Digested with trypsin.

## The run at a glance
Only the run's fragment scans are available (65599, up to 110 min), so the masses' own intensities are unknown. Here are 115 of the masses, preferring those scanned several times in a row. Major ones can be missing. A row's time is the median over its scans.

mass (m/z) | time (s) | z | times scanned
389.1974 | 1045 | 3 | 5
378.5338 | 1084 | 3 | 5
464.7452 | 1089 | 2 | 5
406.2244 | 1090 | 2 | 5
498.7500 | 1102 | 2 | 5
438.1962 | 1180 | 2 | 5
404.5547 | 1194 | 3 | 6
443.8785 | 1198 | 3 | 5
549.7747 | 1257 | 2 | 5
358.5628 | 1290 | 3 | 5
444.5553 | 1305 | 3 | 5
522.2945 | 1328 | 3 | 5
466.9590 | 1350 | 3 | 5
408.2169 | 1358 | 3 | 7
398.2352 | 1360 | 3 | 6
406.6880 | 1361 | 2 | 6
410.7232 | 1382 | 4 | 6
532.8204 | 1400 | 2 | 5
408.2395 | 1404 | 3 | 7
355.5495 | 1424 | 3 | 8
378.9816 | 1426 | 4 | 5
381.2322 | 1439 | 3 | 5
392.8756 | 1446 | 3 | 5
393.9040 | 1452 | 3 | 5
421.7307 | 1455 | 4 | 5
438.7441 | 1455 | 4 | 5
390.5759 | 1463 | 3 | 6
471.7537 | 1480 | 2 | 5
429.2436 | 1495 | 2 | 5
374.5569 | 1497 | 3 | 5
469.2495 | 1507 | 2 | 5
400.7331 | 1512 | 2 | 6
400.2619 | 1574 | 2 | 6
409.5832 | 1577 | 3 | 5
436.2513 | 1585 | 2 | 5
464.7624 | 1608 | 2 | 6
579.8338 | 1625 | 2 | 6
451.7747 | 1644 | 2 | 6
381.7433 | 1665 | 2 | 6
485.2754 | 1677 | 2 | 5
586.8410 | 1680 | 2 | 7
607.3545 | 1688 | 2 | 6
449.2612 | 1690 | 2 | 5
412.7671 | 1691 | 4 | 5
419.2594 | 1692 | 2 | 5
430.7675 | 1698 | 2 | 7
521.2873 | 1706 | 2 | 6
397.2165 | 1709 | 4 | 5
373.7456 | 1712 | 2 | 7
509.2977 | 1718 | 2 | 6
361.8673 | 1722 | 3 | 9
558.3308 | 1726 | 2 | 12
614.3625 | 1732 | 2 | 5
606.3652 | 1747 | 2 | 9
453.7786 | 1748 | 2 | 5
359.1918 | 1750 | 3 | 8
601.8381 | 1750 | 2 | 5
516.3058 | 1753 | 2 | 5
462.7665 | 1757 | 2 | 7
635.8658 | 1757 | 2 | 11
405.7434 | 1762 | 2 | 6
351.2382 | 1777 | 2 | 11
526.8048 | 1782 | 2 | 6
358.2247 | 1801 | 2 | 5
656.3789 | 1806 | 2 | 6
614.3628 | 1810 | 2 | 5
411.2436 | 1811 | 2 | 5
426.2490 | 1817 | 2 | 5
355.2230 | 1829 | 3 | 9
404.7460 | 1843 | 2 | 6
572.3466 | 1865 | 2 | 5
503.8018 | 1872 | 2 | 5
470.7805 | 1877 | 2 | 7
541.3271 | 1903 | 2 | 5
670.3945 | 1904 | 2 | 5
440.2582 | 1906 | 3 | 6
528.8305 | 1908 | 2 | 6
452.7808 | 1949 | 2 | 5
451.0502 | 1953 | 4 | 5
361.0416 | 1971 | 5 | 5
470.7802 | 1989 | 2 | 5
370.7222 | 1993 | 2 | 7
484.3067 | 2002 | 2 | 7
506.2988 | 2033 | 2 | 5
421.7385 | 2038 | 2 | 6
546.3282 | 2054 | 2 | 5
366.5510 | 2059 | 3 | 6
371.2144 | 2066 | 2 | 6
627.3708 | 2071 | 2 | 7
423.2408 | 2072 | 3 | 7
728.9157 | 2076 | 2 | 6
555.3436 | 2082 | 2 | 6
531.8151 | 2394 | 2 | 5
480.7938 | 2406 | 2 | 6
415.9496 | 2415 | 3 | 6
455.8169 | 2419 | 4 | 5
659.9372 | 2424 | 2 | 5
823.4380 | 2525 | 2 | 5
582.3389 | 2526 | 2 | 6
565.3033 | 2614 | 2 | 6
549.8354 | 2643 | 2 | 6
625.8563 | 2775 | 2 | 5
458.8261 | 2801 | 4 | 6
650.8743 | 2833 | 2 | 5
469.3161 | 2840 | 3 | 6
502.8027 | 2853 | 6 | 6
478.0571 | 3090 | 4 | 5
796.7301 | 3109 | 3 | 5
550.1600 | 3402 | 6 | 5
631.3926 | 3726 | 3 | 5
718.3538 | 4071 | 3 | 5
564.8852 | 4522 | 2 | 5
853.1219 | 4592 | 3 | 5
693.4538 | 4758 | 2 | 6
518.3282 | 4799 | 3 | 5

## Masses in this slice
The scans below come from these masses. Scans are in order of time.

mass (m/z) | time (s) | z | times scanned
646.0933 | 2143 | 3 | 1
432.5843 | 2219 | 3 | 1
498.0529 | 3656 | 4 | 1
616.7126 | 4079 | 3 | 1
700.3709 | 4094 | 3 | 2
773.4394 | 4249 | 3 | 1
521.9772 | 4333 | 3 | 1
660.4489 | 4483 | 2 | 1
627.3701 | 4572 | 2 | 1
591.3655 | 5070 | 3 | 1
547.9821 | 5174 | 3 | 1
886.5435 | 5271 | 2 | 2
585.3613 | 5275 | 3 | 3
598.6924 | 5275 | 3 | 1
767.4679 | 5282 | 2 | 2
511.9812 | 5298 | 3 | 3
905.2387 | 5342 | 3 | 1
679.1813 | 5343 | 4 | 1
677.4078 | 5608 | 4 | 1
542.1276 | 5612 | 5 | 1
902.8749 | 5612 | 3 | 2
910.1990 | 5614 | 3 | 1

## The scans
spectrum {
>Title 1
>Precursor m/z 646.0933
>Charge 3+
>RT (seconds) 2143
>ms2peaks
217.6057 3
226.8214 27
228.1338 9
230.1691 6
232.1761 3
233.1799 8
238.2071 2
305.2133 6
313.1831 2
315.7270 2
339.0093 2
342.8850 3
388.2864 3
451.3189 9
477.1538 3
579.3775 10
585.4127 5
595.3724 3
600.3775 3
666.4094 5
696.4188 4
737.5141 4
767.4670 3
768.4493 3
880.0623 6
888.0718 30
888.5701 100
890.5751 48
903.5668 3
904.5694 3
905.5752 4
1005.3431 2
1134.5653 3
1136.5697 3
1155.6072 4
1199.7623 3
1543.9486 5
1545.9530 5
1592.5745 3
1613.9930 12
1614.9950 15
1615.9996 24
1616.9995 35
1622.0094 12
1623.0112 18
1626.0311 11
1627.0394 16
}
Marked peaks: 305.21 whole tag, 451.32 y1, 595.37 y3, 600.38 y6^2, 666.41 y4, 737.51 b1, 1199.76 y6
Ranked matches:
1) [TMTpro]-K[TMTpro]TK[TMTpro]ASGK[TMTpro] [0.45]
2) [TMTpro]-K[TMTpro]K[TMTpro]ATSGK[TMTpro] [0.25]
3) something unlisted [0.30]

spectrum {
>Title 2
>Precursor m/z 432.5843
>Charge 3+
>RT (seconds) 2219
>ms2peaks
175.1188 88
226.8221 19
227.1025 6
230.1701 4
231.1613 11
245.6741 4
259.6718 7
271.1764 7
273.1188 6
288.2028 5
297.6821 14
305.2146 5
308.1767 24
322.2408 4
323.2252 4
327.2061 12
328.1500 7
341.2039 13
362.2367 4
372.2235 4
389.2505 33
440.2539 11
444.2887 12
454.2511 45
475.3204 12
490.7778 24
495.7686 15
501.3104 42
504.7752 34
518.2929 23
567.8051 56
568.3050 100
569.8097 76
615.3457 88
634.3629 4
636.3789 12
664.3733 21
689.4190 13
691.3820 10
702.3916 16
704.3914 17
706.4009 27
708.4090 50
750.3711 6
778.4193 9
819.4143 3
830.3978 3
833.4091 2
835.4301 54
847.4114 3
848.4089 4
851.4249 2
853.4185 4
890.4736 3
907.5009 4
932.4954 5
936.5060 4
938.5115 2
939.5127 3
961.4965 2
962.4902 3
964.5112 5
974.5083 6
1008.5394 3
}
Marked peaks: 175.12 y1, 227.10 int(PE), 231.16 b1^2, 259.67 b2^2, 271.18 y2-NH3, 288.20 y2, 305.21 whole tag, 308.18 y5^2, 328.15 int(PET), 341.20 b3^2, 372.22 y3-NH3, 389.25 y3, 454.25 b5^2, 495.77 b6-H2O^2, 501.31 b2-NH3, 504.78 b6^2, 518.29 y4, 615.35 y5, 664.37 b3-NH3, 835.43 y7, 890.47 b5-NH3, 907.50 b5, 1008.54 b6
Ranked matches:
1) [TMTpro]-RGYPETLR [0.99]

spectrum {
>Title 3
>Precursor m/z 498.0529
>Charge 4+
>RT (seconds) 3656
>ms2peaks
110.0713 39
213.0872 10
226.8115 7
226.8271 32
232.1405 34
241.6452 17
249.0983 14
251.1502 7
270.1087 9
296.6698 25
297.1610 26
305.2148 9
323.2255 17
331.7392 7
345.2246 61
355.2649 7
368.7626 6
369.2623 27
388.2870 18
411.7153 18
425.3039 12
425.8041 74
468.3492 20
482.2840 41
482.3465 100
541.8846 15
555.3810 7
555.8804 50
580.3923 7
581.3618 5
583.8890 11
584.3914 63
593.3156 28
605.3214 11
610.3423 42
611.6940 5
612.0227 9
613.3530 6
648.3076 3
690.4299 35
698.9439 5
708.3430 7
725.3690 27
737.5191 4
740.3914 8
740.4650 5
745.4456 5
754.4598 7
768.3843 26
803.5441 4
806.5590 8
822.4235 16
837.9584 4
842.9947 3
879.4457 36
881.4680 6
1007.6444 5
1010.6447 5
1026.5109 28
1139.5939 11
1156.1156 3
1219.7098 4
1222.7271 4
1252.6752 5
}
Marked peaks: 110.07 imm(H), 213.09 int(PD), 232.14 y2, 241.65 y4^2, 251.15 int(HL), 270.11 int(GPD), 297.16 y5-NH3^2, 305.21 whole tag, 345.22 y3, 369.26 b1^2, 411.72 y7^2, 425.80 b2^2, 482.28 y4, 482.35 b3^2, 555.88 b4^2, 584.39 b5^2, 593.32 y5-NH3, 610.34 y5, 648.31 int(PDQHLG), 690.43 b7^2, 708.34 y6-NH3, 725.37 y6, 737.52 b1, 754.46 b8^2, 822.42 y7, 879.45 y8, 1026.51 y9, 1139.59 y10, 1252.68 y11
Ranked matches:
1) [TMTpro]-K[TMTpro]ILFGPDQHLGR [0.99]

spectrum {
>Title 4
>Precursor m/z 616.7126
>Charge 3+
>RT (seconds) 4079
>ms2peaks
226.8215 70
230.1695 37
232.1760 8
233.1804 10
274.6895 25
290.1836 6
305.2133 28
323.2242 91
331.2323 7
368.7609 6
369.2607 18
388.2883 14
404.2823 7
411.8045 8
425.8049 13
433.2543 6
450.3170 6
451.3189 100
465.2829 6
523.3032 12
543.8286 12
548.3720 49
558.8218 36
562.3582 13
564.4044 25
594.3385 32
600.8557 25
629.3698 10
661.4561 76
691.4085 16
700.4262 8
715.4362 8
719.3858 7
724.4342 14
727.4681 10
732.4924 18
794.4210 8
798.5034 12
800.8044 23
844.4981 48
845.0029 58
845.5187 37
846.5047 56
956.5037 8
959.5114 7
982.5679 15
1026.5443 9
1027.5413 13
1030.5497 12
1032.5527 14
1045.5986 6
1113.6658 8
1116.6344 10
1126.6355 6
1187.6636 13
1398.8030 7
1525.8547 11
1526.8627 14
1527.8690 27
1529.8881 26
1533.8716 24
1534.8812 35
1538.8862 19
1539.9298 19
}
Marked peaks: 305.21 whole tag, 331.23 y3^2, 404.28 b1, 451.32 y1, 564.40 y2, 594.34 b7^2, 661.46 y3, 1187.66 b7
Ranked matches:
1) [TMTpro]-VQELHIYPIK[TMTpro] [0.20]
2) [TMTpro]-VLVQNEEAPLK[TMTpro] [0.05]
3) something unlisted [0.75]

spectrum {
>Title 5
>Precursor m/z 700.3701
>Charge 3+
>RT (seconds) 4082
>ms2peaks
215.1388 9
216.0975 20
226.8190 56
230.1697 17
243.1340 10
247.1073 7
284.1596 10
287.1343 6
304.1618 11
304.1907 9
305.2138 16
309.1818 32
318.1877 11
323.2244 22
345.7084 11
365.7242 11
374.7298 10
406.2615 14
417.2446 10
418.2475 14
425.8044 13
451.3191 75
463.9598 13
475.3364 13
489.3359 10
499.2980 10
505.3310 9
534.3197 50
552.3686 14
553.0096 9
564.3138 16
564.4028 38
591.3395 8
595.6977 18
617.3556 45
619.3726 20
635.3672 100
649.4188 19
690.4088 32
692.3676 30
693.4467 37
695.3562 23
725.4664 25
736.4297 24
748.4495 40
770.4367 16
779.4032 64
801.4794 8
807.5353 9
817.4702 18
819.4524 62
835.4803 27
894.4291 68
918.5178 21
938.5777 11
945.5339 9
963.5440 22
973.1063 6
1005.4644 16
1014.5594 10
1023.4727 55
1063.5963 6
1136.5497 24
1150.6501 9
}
Marked peaks: 215.14 int(TL), 216.10 int(SQ), 243.13 int(LE), 287.13 y2-NH3, 304.16 y2, 305.21 whole tag, 406.26 b1, 417.24 y3, 534.32 b2, 564.31 y4, 617.36 b3-H2O, 635.37 b3, 692.37 y6, 748.45 b4, 779.40 y7, 817.47 b5-H2O, 835.48 b5, 894.43 y8, 945.53 b6-H2O, 963.54 b6, 1005.46 y9-H2O, 1023.47 y9, 1136.55 y10
Ranked matches:
1) [TMTpro]-TQTLSQLEN[Deamidated]SGAFIER [0.99]

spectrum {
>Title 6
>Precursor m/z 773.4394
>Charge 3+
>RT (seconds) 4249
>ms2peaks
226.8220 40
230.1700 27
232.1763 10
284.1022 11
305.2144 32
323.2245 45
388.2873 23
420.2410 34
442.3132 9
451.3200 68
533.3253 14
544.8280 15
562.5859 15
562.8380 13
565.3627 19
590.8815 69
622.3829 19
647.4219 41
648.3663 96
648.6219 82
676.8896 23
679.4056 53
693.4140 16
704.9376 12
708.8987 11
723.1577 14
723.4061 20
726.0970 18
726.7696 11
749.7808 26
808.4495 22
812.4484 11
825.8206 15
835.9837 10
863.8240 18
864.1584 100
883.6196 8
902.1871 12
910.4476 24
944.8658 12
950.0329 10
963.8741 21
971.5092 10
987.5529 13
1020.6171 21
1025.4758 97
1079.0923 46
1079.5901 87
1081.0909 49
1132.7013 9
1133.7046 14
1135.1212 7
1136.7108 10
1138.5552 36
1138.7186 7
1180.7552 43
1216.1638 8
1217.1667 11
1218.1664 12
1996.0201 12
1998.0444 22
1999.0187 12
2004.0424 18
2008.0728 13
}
Marked peaks: 305.21 whole tag, 420.24 b1, 442.31 y2^2, 451.32 y1, 533.33 b2, 590.88 y5^2, 647.42 y6^2, 704.94 y7^2, 835.98 y9^2, 883.62 y2, 910.45 b5, 950.03 y11^2, 1025.48 b6, 1138.56 b7, 1180.76 y5
Ranked matches:
1) [TMTpro]-DLDFDDLPAEK[TMTpro]K[TMTpro] [0.99]

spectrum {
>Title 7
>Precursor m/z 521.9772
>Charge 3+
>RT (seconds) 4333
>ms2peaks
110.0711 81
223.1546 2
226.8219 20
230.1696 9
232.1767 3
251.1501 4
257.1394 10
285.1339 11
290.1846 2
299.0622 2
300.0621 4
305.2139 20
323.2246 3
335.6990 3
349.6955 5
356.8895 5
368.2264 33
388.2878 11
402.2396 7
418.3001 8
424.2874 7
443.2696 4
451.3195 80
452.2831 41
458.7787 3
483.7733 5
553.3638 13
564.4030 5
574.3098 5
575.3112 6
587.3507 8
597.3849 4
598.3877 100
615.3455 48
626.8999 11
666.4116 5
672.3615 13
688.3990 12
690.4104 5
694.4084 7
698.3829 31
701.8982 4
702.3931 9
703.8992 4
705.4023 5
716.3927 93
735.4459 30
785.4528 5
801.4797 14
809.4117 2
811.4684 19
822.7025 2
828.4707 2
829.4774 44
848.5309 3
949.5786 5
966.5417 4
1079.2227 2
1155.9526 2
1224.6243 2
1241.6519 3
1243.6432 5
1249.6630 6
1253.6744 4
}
Marked peaks: 110.07 imm(H), 223.15 int(IH-CO), 251.15 int(IH), 257.14 int(HF-CO), 285.13 int(HF), 305.21 whole tag, 368.23 y3^2, 424.29 a1, 451.32 y1, 452.28 b1, 483.77 b5^2, 587.35 a2, 598.39 y2, 615.35 b2, 688.40 a3, 698.38 b3-H2O, 716.39 b3, 735.45 y3, 801.48 a4, 811.47 b4-H2O, 829.48 b4, 848.53 y4, 949.58 y5, 966.54 b5
Ranked matches:
1) [TMTpro]-FYTIHFK[TMTpro] [0.99]

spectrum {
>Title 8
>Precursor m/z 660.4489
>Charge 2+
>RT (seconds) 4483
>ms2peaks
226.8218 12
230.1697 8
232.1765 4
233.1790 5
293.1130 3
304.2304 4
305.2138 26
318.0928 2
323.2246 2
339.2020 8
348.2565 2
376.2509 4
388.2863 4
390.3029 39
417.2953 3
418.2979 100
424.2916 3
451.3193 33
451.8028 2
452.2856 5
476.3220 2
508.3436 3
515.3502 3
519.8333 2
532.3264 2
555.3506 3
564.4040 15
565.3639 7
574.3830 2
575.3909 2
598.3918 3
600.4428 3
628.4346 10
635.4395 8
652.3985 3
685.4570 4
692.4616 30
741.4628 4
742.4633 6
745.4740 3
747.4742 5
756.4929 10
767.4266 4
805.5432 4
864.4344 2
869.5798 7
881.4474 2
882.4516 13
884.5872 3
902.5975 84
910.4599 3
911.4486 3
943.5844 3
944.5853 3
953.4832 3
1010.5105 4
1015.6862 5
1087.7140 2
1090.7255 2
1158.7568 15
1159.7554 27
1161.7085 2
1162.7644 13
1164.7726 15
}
Marked peaks: 305.21 whole tag, 339.20 int(PIGA), 390.30 a1, 418.30 b1, 451.32 y1, 451.80 y6^2, 452.29 int(PIGAI), 515.35 b2, 564.40 y2, 600.44 a3, 628.43 b3, 635.44 y3, 685.46 b4, 692.46 y4, 756.49 b5, 805.54 y5, 869.58 b6, 902.60 y6
Ranked matches:
1) [TMTpro]-LPIGAIK[TMTpro] [0.99]

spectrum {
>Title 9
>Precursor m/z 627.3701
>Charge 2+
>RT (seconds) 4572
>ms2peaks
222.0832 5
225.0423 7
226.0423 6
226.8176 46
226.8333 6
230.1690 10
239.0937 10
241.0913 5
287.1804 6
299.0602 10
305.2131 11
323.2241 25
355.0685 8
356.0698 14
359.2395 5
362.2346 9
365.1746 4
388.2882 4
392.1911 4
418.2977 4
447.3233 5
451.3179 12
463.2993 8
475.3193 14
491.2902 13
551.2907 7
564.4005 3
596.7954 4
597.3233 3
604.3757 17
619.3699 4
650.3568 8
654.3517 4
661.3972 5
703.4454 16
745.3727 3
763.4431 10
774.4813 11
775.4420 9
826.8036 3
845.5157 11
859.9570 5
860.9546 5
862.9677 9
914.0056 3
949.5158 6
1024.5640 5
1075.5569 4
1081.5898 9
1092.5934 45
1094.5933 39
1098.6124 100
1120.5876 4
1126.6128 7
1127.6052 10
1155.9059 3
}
Marked peaks: 305.21 whole tag, 392.19 y3-NH3, 463.30 a1, 491.29 b1, 551.29 y5, 604.38 b2, 650.36 y6, 703.45 b3, 763.44 y7, 774.48 b4, 845.52 b5
Ranked matches:
1) [TMTpro]-WLVAAYAR [0.98]

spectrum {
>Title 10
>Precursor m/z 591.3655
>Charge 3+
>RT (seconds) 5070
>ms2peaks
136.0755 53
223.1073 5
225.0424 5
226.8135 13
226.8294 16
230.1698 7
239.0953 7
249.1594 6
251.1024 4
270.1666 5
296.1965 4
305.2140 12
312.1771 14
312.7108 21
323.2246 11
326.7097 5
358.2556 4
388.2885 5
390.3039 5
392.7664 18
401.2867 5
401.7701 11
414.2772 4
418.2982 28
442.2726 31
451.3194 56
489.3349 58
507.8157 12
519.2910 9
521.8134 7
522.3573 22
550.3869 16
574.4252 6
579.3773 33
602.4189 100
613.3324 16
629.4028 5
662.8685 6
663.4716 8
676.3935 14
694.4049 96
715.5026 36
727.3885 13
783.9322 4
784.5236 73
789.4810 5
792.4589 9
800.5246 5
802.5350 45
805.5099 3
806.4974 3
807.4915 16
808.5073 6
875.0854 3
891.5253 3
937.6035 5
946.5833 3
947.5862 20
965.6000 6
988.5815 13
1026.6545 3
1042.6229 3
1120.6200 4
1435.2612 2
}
Marked peaks: 136.08 imm(Y), 223.11 int(SY-CO), 251.10 int(SY), 305.21 whole tag, 390.30 a1, 418.30 b1, 451.32 y1, 489.33 b2, 522.36 y2, 574.43 a3, 579.38 y3, 602.42 b3, 676.39 y4-H2O, 694.40 y4, 715.50 b4, 784.52 b5-H2O, 789.48 y5-H2O, 802.54 b5, 807.49 y5, 937.60 a6, 947.59 b6-H2O, 965.60 b6
Ranked matches:
1) [TMTpro]-IALISYIDGAK[TMTpro] [0.99]

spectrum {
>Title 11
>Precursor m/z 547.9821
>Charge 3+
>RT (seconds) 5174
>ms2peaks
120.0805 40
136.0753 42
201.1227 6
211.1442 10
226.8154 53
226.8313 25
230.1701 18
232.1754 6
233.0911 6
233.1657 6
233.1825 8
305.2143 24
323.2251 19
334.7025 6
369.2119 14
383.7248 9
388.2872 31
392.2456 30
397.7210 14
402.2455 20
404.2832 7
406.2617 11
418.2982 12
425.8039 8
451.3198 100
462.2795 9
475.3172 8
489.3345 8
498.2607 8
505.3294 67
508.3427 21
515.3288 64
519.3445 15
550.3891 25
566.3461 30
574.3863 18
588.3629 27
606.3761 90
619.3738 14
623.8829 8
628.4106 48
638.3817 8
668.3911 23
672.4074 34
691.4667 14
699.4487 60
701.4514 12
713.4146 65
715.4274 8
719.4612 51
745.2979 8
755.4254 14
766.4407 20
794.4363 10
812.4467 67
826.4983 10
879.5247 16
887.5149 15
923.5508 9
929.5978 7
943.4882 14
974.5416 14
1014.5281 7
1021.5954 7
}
Marked peaks: 136.08 imm(Y), 305.21 whole tag, 392.25 b1, 402.25 y3, 505.33 b2, 515.33 y4, 628.41 y5, 668.39 b3, 699.45 y6, 755.43 b4, 794.44 b5-H2O, 812.45 b5, 887.51 y8, 943.49 b6, 974.54 y9, 1014.53 b7
Ranked matches:
1) [TMTpro]-SLYSGMALLNLR [0.99]

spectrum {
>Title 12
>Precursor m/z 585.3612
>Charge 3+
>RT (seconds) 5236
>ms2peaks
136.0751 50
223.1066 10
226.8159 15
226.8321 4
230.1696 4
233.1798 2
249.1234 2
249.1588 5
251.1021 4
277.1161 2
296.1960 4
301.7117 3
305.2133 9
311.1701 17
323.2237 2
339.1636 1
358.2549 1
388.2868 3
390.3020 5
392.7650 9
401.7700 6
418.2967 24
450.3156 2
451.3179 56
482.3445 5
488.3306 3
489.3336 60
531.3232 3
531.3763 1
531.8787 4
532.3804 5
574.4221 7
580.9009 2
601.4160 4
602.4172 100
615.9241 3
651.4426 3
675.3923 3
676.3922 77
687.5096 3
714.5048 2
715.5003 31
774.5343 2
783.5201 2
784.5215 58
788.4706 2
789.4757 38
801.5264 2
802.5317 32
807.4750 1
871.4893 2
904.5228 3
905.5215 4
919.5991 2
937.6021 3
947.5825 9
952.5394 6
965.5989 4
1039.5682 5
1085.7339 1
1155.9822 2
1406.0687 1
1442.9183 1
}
Relative to scan 10, this peptide measures about 18.01 Da lighter. Shared peaks include scan 10's b1, b2, b3, b4, b5, b6 and y1. Moved by the same mass: that scan's y4 to 676.39, y5 to 789.48.
Marked peaks: 136.08 imm(Y), 223.11 int(SY-CO), 251.10 int(SY), 305.21 whole tag, 339.16 int(ID[Dehydrated]GA), 390.30 a1, 418.30 b1, 451.32 y1, 489.33 b2, 574.42 a3, 602.42 b3, 676.39 y4, 687.51 a4, 715.50 b4, 774.53 a5, 784.52 b5-H2O, 789.48 y5, 802.53 b5, 937.60 a6, 947.58 b6-H2O, 952.54 y6, 965.60 b6, 1039.57 y7
Ranked matches:
1) [TMTpro]-IALISYID[Dehydrated]GAK[TMTpro] [0.85]
2) something unlisted [0.15]

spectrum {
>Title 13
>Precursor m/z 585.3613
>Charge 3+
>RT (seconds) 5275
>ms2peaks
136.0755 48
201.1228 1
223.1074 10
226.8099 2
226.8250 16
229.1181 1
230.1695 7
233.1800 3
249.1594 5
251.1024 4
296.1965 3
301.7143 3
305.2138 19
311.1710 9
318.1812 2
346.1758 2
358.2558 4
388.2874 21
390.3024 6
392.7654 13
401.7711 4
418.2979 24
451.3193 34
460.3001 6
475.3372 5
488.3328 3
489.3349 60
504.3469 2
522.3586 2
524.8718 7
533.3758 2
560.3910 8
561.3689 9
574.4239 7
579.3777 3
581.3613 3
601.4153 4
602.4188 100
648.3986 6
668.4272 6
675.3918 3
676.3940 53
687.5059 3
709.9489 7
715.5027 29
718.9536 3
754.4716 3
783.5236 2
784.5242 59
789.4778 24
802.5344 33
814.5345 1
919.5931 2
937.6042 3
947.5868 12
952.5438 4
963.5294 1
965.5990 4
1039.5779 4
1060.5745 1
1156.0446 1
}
The same precursor as scan 12. Recurring here: scan 12's b4, b5, b6, y1, y4, y5, y6 and y7.
Marked peaks: 136.08 imm(Y), 201.12 int(IS), 223.11 int(SY-CO), 251.10 int(SY), 305.21 whole tag, 390.30 a1, 418.30 b1, 451.32 y1, 489.33 b2, 504.35 y2-H2O, 522.36 y2, 561.37 y3-H2O, 574.42 a3, 579.38 y3, 602.42 b3, 676.39 y4, 687.51 a4, 715.50 b4, 784.52 b5-H2O, 789.48 y5, 802.53 b5, 937.60 a6, 947.59 b6-H2O, 952.54 y6, 965.60 b6, 1039.58 y7
Ranked matches:
1) [TMTpro]-IALISYID[Dehydrated]GAK[TMTpro] [0.90]

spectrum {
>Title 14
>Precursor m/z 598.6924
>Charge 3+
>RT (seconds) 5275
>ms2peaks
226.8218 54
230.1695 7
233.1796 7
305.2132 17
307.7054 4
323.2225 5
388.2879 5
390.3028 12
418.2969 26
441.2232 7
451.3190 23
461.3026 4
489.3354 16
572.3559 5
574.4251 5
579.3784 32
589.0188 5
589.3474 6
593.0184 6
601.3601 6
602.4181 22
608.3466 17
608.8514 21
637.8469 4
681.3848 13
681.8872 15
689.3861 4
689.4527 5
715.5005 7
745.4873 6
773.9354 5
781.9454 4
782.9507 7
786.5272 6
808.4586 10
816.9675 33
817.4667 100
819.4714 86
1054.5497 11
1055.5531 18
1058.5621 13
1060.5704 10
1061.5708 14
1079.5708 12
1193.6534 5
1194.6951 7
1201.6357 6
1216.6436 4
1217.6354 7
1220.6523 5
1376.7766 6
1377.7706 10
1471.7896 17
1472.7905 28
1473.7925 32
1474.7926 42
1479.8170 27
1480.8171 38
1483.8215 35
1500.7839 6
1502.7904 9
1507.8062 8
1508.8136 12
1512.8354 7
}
Relative to scan 10, the neutral mass is about 21.98 Da heavier. Recurring here: scan 10's b1, b2, b3, b4, y1 and y3.
Marked peaks: 305.21 whole tag, 390.30 a1, 418.30 b1, 451.32 y1, 489.34 b2, 574.43 a3, 579.38 y3, 593.02 p-NH3^3, 602.42 b3, 715.50 b4, 1079.57 y7, 1376.78 y10
Ranked matches:
1) [TMTpro]-IALISYIDGAK[TMTpro] + a sodium ion in place of a proton (+21.982 Da) (site open) [0.90]

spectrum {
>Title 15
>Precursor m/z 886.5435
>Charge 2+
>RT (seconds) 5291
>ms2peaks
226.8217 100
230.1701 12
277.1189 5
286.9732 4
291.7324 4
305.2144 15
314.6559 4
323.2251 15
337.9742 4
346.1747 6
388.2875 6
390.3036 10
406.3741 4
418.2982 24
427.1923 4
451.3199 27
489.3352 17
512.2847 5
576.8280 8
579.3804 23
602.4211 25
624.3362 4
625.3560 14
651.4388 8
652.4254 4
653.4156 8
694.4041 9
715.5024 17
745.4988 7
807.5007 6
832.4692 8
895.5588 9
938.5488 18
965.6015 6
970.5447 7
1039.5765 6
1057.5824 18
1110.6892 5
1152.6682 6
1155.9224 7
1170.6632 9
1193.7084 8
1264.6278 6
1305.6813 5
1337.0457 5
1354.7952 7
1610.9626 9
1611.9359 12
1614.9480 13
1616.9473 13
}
The same neutral mass as scan 10, in a different charge state, but 4 min later. Shared peaks include that scan's b2, b3, b4, b6, y1, y3, y4 and y5.
Marked peaks: 305.21 whole tag, 390.30 a1, 418.30 b1, 451.32 y1, 489.34 b2, 576.83 y8-H2O^2, 579.38 y3, 602.42 b3, 694.40 y4, 715.50 b4, 807.50 y5, 965.60 b6, 970.54 y6, 1039.58 y7-H2O, 1057.58 y7, 1152.67 y8-H2O, 1170.66 y8, 1193.71 b8, 1354.80 y10
Ranked matches:
1) [TMTpro]-IALISYIDGAK[TMTpro] [0.99]

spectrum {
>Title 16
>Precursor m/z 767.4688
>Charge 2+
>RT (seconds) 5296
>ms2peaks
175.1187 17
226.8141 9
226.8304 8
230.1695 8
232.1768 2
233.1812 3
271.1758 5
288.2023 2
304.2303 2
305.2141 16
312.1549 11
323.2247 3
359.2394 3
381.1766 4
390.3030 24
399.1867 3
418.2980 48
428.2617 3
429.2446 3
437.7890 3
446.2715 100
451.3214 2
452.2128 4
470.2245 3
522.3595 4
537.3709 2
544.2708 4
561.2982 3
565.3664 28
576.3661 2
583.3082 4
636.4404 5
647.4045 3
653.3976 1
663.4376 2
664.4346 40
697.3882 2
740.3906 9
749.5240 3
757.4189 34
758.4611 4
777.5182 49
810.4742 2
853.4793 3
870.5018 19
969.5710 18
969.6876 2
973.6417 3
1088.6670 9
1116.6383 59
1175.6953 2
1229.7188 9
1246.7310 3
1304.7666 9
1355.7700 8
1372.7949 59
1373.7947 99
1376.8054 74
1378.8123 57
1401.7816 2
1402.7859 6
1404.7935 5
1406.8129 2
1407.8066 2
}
Marked peaks: 175.12 y1, 271.18 y2-NH3, 288.20 y2, 305.21 whole tag, 312.15 int(PVD), 359.24 y3, 390.30 a1, 399.19 int(PVDS), 418.30 b1, 428.26 y4-H2O, 429.24 y4-NH3, 446.27 y4, 470.22 int(PVDSA), 537.37 a2, 544.27 y5-NH3, 561.30 y5, 565.37 b2, 583.31 int(PVDSAL), 636.44 a3, 664.43 b3, 740.39 y7-NH3, 749.52 a4, 757.42 y7, 758.46 p-H2O^2, 777.52 b4, 853.48 y8-NH3, 870.50 y8, 969.57 y9, 973.64 b6, 1088.67 b7, 1116.64 y10, 1175.70 b8, 1246.73 b9
Ranked matches:
1) [TMTpro]-IFVLPVDSALR [0.99]

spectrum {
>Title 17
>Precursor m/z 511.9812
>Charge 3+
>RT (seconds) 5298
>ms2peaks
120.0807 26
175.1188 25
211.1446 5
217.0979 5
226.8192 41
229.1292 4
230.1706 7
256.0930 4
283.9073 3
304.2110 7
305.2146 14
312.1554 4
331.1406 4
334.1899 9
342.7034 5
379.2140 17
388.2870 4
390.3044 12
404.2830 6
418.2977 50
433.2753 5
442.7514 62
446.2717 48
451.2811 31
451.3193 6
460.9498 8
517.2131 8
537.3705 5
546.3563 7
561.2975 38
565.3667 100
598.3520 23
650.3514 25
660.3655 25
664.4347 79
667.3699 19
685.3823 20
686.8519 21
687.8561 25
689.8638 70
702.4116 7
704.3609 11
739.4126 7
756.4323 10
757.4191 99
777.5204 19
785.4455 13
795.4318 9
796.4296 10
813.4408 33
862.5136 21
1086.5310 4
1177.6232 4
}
Same neutral mass as scan 16, at another charge and at about the same time. The peaks in common include that scan's b1, b2, b3, b4, y1, y4, y5 and y7.
Marked peaks: 120.08 imm(F), 175.12 y1, 211.14 int(LP), 305.21 whole tag, 312.16 int(PVD), 379.21 y7^2, 390.30 a1, 418.30 b1, 446.27 y4, 537.37 a2, 561.30 y5, 565.37 b2, 660.37 y6, 664.43 b3, 739.41 y7-H2O, 757.42 y7, 777.52 b4
Ranked matches:
1) [TMTpro]-IFVLPVDSALR [0.99]

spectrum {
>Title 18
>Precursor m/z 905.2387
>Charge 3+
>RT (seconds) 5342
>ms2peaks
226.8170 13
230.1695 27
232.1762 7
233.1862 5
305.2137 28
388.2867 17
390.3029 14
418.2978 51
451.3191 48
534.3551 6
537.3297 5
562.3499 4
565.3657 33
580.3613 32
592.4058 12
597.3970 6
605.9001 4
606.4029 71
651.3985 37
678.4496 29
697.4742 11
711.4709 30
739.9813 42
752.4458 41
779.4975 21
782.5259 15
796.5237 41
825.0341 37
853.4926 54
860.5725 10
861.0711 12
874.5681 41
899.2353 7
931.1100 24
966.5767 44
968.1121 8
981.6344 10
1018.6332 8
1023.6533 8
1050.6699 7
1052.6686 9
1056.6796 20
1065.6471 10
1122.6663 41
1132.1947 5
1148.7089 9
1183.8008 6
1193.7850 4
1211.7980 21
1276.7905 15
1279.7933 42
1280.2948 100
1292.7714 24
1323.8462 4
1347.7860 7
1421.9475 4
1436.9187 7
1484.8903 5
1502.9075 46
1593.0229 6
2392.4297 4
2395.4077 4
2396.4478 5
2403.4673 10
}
Marked peaks: 305.21 whole tag, 390.30 a1, 418.30 b1, 451.32 y1, 534.36 int(TK[TMTpro]), 562.35 y2-H2O, 565.37 b2, 580.36 y2, 597.40 b5-H2O^2, 606.40 b5^2, 651.40 y3, 678.45 b3, 711.47 b7^2, 739.98 b8^2, 752.45 y4, 779.50 b4, 796.52 b9^2, 825.03 b10^2, 853.49 y5, 874.57 b11^2, 899.24 p-H2O^3, 931.11 b12^2, 966.58 y6, 968.11 y13^2, 981.63 b13^2, 1018.63 y14^2, 1023.65 b14-NH3^2, 1065.65 y7, 1122.67 y8, 1132.19 b16^2, 1148.71 y16^2, 1183.80 a5, 1193.79 b5-H2O, 1211.80 b5, 1292.77 y10, 1421.95 b7, 1484.89 y12-H2O, 1502.91 y12
Ranked matches:
1) [TMTpro]-LFLTK[TMTpro]PLGIGVLTTAEK[TMTpro] [0.99]

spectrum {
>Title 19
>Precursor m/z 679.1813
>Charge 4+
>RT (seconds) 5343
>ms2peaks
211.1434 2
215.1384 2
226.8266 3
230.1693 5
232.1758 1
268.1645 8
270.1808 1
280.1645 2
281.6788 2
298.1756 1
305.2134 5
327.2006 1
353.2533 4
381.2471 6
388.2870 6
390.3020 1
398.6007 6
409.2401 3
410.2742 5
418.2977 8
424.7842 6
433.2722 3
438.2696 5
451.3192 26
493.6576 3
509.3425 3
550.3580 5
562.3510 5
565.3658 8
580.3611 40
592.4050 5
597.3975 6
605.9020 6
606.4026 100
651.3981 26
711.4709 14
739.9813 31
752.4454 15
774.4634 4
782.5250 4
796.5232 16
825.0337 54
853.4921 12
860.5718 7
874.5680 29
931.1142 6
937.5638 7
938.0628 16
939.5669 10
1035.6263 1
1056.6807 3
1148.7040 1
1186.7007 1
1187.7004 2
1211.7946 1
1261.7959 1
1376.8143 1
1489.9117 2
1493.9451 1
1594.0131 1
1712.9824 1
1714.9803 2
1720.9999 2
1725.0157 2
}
The same neutral mass as scan 18, in a different charge state and at about the same time. Shared peaks include scan 18's b11^2, b12^2, y1, y2, y3, y4, y5 and y16^2.
Marked peaks: 211.14 int(PL), 215.14 int(LT), 268.16 int(PLG), 270.18 int(IGV), 281.68 y2-H2O^2, 305.21 whole tag, 327.20 int(GIGV), 381.25 int(PLGI), 390.30 a1, 418.30 b1, 438.27 int(PLGIG), 451.32 y1, 562.35 y2-H2O, 565.37 b2, 580.36 y2, 597.40 b5-H2O^2, 606.40 b5^2, 651.40 y3, 711.47 b7^2, 739.98 b8^2, 752.45 y4, 796.52 b9^2, 825.03 b10^2, 853.49 y5, 874.57 b11^2, 931.11 b12^2, 1148.70 y16^2, 1211.79 b5
Ranked matches:
1) [TMTpro]-LFLTK[TMTpro]PLGIGVLTTAEK[TMTpro] [0.99]

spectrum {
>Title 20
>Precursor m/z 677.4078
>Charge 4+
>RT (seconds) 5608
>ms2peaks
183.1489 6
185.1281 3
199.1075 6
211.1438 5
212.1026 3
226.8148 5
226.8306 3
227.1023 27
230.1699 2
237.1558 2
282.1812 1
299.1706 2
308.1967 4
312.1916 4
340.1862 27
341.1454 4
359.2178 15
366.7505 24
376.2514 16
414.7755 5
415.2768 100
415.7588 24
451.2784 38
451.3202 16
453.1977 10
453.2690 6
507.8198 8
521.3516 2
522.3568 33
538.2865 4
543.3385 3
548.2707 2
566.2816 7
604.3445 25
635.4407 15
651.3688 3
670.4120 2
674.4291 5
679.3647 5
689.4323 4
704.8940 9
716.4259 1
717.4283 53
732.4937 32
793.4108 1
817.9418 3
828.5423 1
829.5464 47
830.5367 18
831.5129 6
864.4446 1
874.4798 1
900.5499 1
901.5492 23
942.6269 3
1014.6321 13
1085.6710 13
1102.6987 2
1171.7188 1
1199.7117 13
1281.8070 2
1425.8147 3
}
Marked peaks: 183.15 int(LP-CO), 185.13 int(LA), 199.11 int(PE-CO), 211.14 int(LP), 212.10 int(NP), 227.10 int(PE), 282.18 int(PLA), 299.17 int(LAN), 308.20 int(LPP), 340.19 int(PEI), 341.15 int(NPE), 366.75 y4^2, 376.25 b1, 415.28 y5^2, 451.32 y1, 453.20 int(PEPE), 453.27 int(PEIL), 522.36 y2, 566.28 int(PEPEI), 604.34 b3, 635.44 y3, 679.36 int(PEPEIL), 689.43 a4, 717.43 b4, 732.49 y4, 829.55 y5, 901.55 b6, 942.63 y6, 1014.63 b7, 1085.67 b8, 1171.72 a9, 1199.71 b9, 1281.81 y9, 1425.81 b11
Ranked matches:
1) [TMTpro]-APMILALANPEPEILPPLAK[TMTpro] [0.99]

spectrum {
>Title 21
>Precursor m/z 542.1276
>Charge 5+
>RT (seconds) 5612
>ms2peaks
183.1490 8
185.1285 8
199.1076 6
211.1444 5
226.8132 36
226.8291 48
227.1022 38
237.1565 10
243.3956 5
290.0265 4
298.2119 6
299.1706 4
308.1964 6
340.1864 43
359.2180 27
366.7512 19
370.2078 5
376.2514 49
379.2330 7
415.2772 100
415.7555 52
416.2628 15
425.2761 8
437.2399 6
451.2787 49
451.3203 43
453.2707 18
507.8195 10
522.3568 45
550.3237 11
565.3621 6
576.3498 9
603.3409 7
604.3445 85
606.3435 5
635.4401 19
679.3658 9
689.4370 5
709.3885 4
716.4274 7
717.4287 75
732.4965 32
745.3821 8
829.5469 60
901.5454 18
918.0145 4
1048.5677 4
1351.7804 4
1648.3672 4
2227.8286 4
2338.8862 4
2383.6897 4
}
The same neutral mass as scan 20, in a different charge state and at about the same time. Shared peaks include that scan's b6, y1, y2, y3, y4, y4^2, y5 and y5^2.
Marked peaks: 183.15 int(LP-CO), 185.13 int(LA), 199.11 int(PE-CO), 211.14 int(LP), 227.10 int(PE), 298.21 int(ILA), 299.17 int(LAN), 308.20 int(LPP), 340.19 int(PEI), 366.75 y4^2, 370.21 int(ALAN), 376.25 b1, 379.23 int(PPLA), 415.28 y5^2, 451.32 y1, 453.27 int(PEIL), 522.36 y2, 550.32 int(PEILP), 576.35 a3, 604.34 b3, 635.44 y3, 679.37 int(PEPEIL), 689.44 a4, 717.43 b4, 732.50 y4, 829.55 y5, 901.55 b6
Ranked matches:
1) [TMTpro]-APMILALANPEPEILPPLAK[TMTpro] [0.90]

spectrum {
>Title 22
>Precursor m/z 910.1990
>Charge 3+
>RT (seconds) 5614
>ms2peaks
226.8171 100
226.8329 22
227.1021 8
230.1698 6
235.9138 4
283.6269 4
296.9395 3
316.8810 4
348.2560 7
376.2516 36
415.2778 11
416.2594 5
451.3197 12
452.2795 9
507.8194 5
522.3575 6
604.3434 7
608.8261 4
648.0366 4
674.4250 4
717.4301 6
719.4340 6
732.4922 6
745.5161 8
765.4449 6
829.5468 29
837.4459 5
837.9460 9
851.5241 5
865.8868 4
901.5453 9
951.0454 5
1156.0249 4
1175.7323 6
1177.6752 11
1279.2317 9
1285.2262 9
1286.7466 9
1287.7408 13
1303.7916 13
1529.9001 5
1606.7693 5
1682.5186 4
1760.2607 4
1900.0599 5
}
Against scan 20, the neutral mass is about 21.97 Da heavier. The peaks in common include scan 20's b3, b4, b6, y1, y2, y4, y5 and y5^2. Shifted by that mass: that scan's y9 to 1303.79.
Marked peaks: 348.26 a1, 376.25 b1, 415.28 y5^2, 451.32 y1, 522.36 y2, 604.34 b3, 717.43 b4, 732.49 y4, 765.44 y11^2, 829.55 y5, 901.55 b6, 1303.79 y9, 1529.90 y11, 1900.06 b15
Ranked matches:
1) [TMTpro]-APMILALANPEPEILPPLAK[TMTpro] with a sodium ion in place of a proton (+21.982 Da) (unlocalised) [0.90]

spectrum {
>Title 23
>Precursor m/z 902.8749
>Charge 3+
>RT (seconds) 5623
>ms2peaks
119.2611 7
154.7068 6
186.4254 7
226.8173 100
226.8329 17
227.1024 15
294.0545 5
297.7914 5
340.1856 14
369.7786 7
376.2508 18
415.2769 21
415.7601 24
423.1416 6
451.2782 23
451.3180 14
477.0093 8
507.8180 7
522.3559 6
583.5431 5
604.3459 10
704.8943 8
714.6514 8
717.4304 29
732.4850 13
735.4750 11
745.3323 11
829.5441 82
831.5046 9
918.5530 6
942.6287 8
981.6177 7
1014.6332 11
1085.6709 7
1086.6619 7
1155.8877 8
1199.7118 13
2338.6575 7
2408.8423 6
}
Same neutral mass as scan 20, in a different charge state and at about the same time. Recurring here: that scan's b8, b9, y1, y2, y4, y5, y5^2 and y6.
Marked peaks: 227.10 int(PE), 340.19 int(PEI), 376.25 b1, 415.28 y5^2, 451.32 y1, 522.36 y2, 604.35 b3, 717.43 b4, 732.49 y4, 829.54 y5, 942.63 y6, 1014.63 b7, 1085.67 b8, 1199.71 b9
Ranked matches:
1) [TMTpro]-APMILALANPEPEILPPLAK[TMTpro] [0.99]

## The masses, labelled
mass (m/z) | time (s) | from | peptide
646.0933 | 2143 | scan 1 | [TMTpro]-K[TMTpro]TK[TMTpro]ASGK[TMTpro] (only a guess)
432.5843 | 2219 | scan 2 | [TMTpro]-RGYPETLR
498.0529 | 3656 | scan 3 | [TMTpro]-K[TMTpro]ILFGPDQHLGR
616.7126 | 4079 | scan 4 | [TMTpro]-VQELHIYPIK[TMTpro] (only a guess)
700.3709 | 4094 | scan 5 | [TMTpro]-TQTLSQLEN[Deamidated]SGAFIER
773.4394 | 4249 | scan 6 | [TMTpro]-DLDFDDLPAEK[TMTpro]K[TMTpro]
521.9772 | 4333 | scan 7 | [TMTpro]-FYTIHFK[TMTpro]
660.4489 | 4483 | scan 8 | [TMTpro]-LPIGAIK[TMTpro]
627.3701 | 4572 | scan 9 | [TMTpro]-WLVAAYAR
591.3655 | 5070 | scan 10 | [TMTpro]-IALISYIDGAK[TMTpro]
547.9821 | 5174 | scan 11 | [TMTpro]-SLYSGMALLNLR
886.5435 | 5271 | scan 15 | [TMTpro]-IALISYIDGAK[TMTpro]
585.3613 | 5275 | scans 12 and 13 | [TMTpro]-IALISYID[Dehydrated]GAK[TMTpro]
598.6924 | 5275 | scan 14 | [TMTpro]-IALISYIDGAK[TMTpro] with a sodium ion in place of a proton (+21.982 Da) (unlocalised)
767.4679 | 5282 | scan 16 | [TMTpro]-IFVLPVDSALR
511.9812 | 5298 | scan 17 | [TMTpro]-IFVLPVDSALR
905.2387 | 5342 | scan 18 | [TMTpro]-LFLTK[TMTpro]PLGIGVLTTAEK[TMTpro]
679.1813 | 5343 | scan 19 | [TMTpro]-LFLTK[TMTpro]PLGIGVLTTAEK[TMTpro]
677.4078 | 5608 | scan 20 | [TMTpro]-APMILALANPEPEILPPLAK[TMTpro]
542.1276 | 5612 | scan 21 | [TMTpro]-APMILALANPEPEILPPLAK[TMTpro]
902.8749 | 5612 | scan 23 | [TMTpro]-APMILALANPEPEILPPLAK[TMTpro]
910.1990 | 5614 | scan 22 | [TMTpro]-APMILALANPEPEILPPLAK[TMTpro] plus a sodium ion in place of a proton (+21.982 Da), site not determined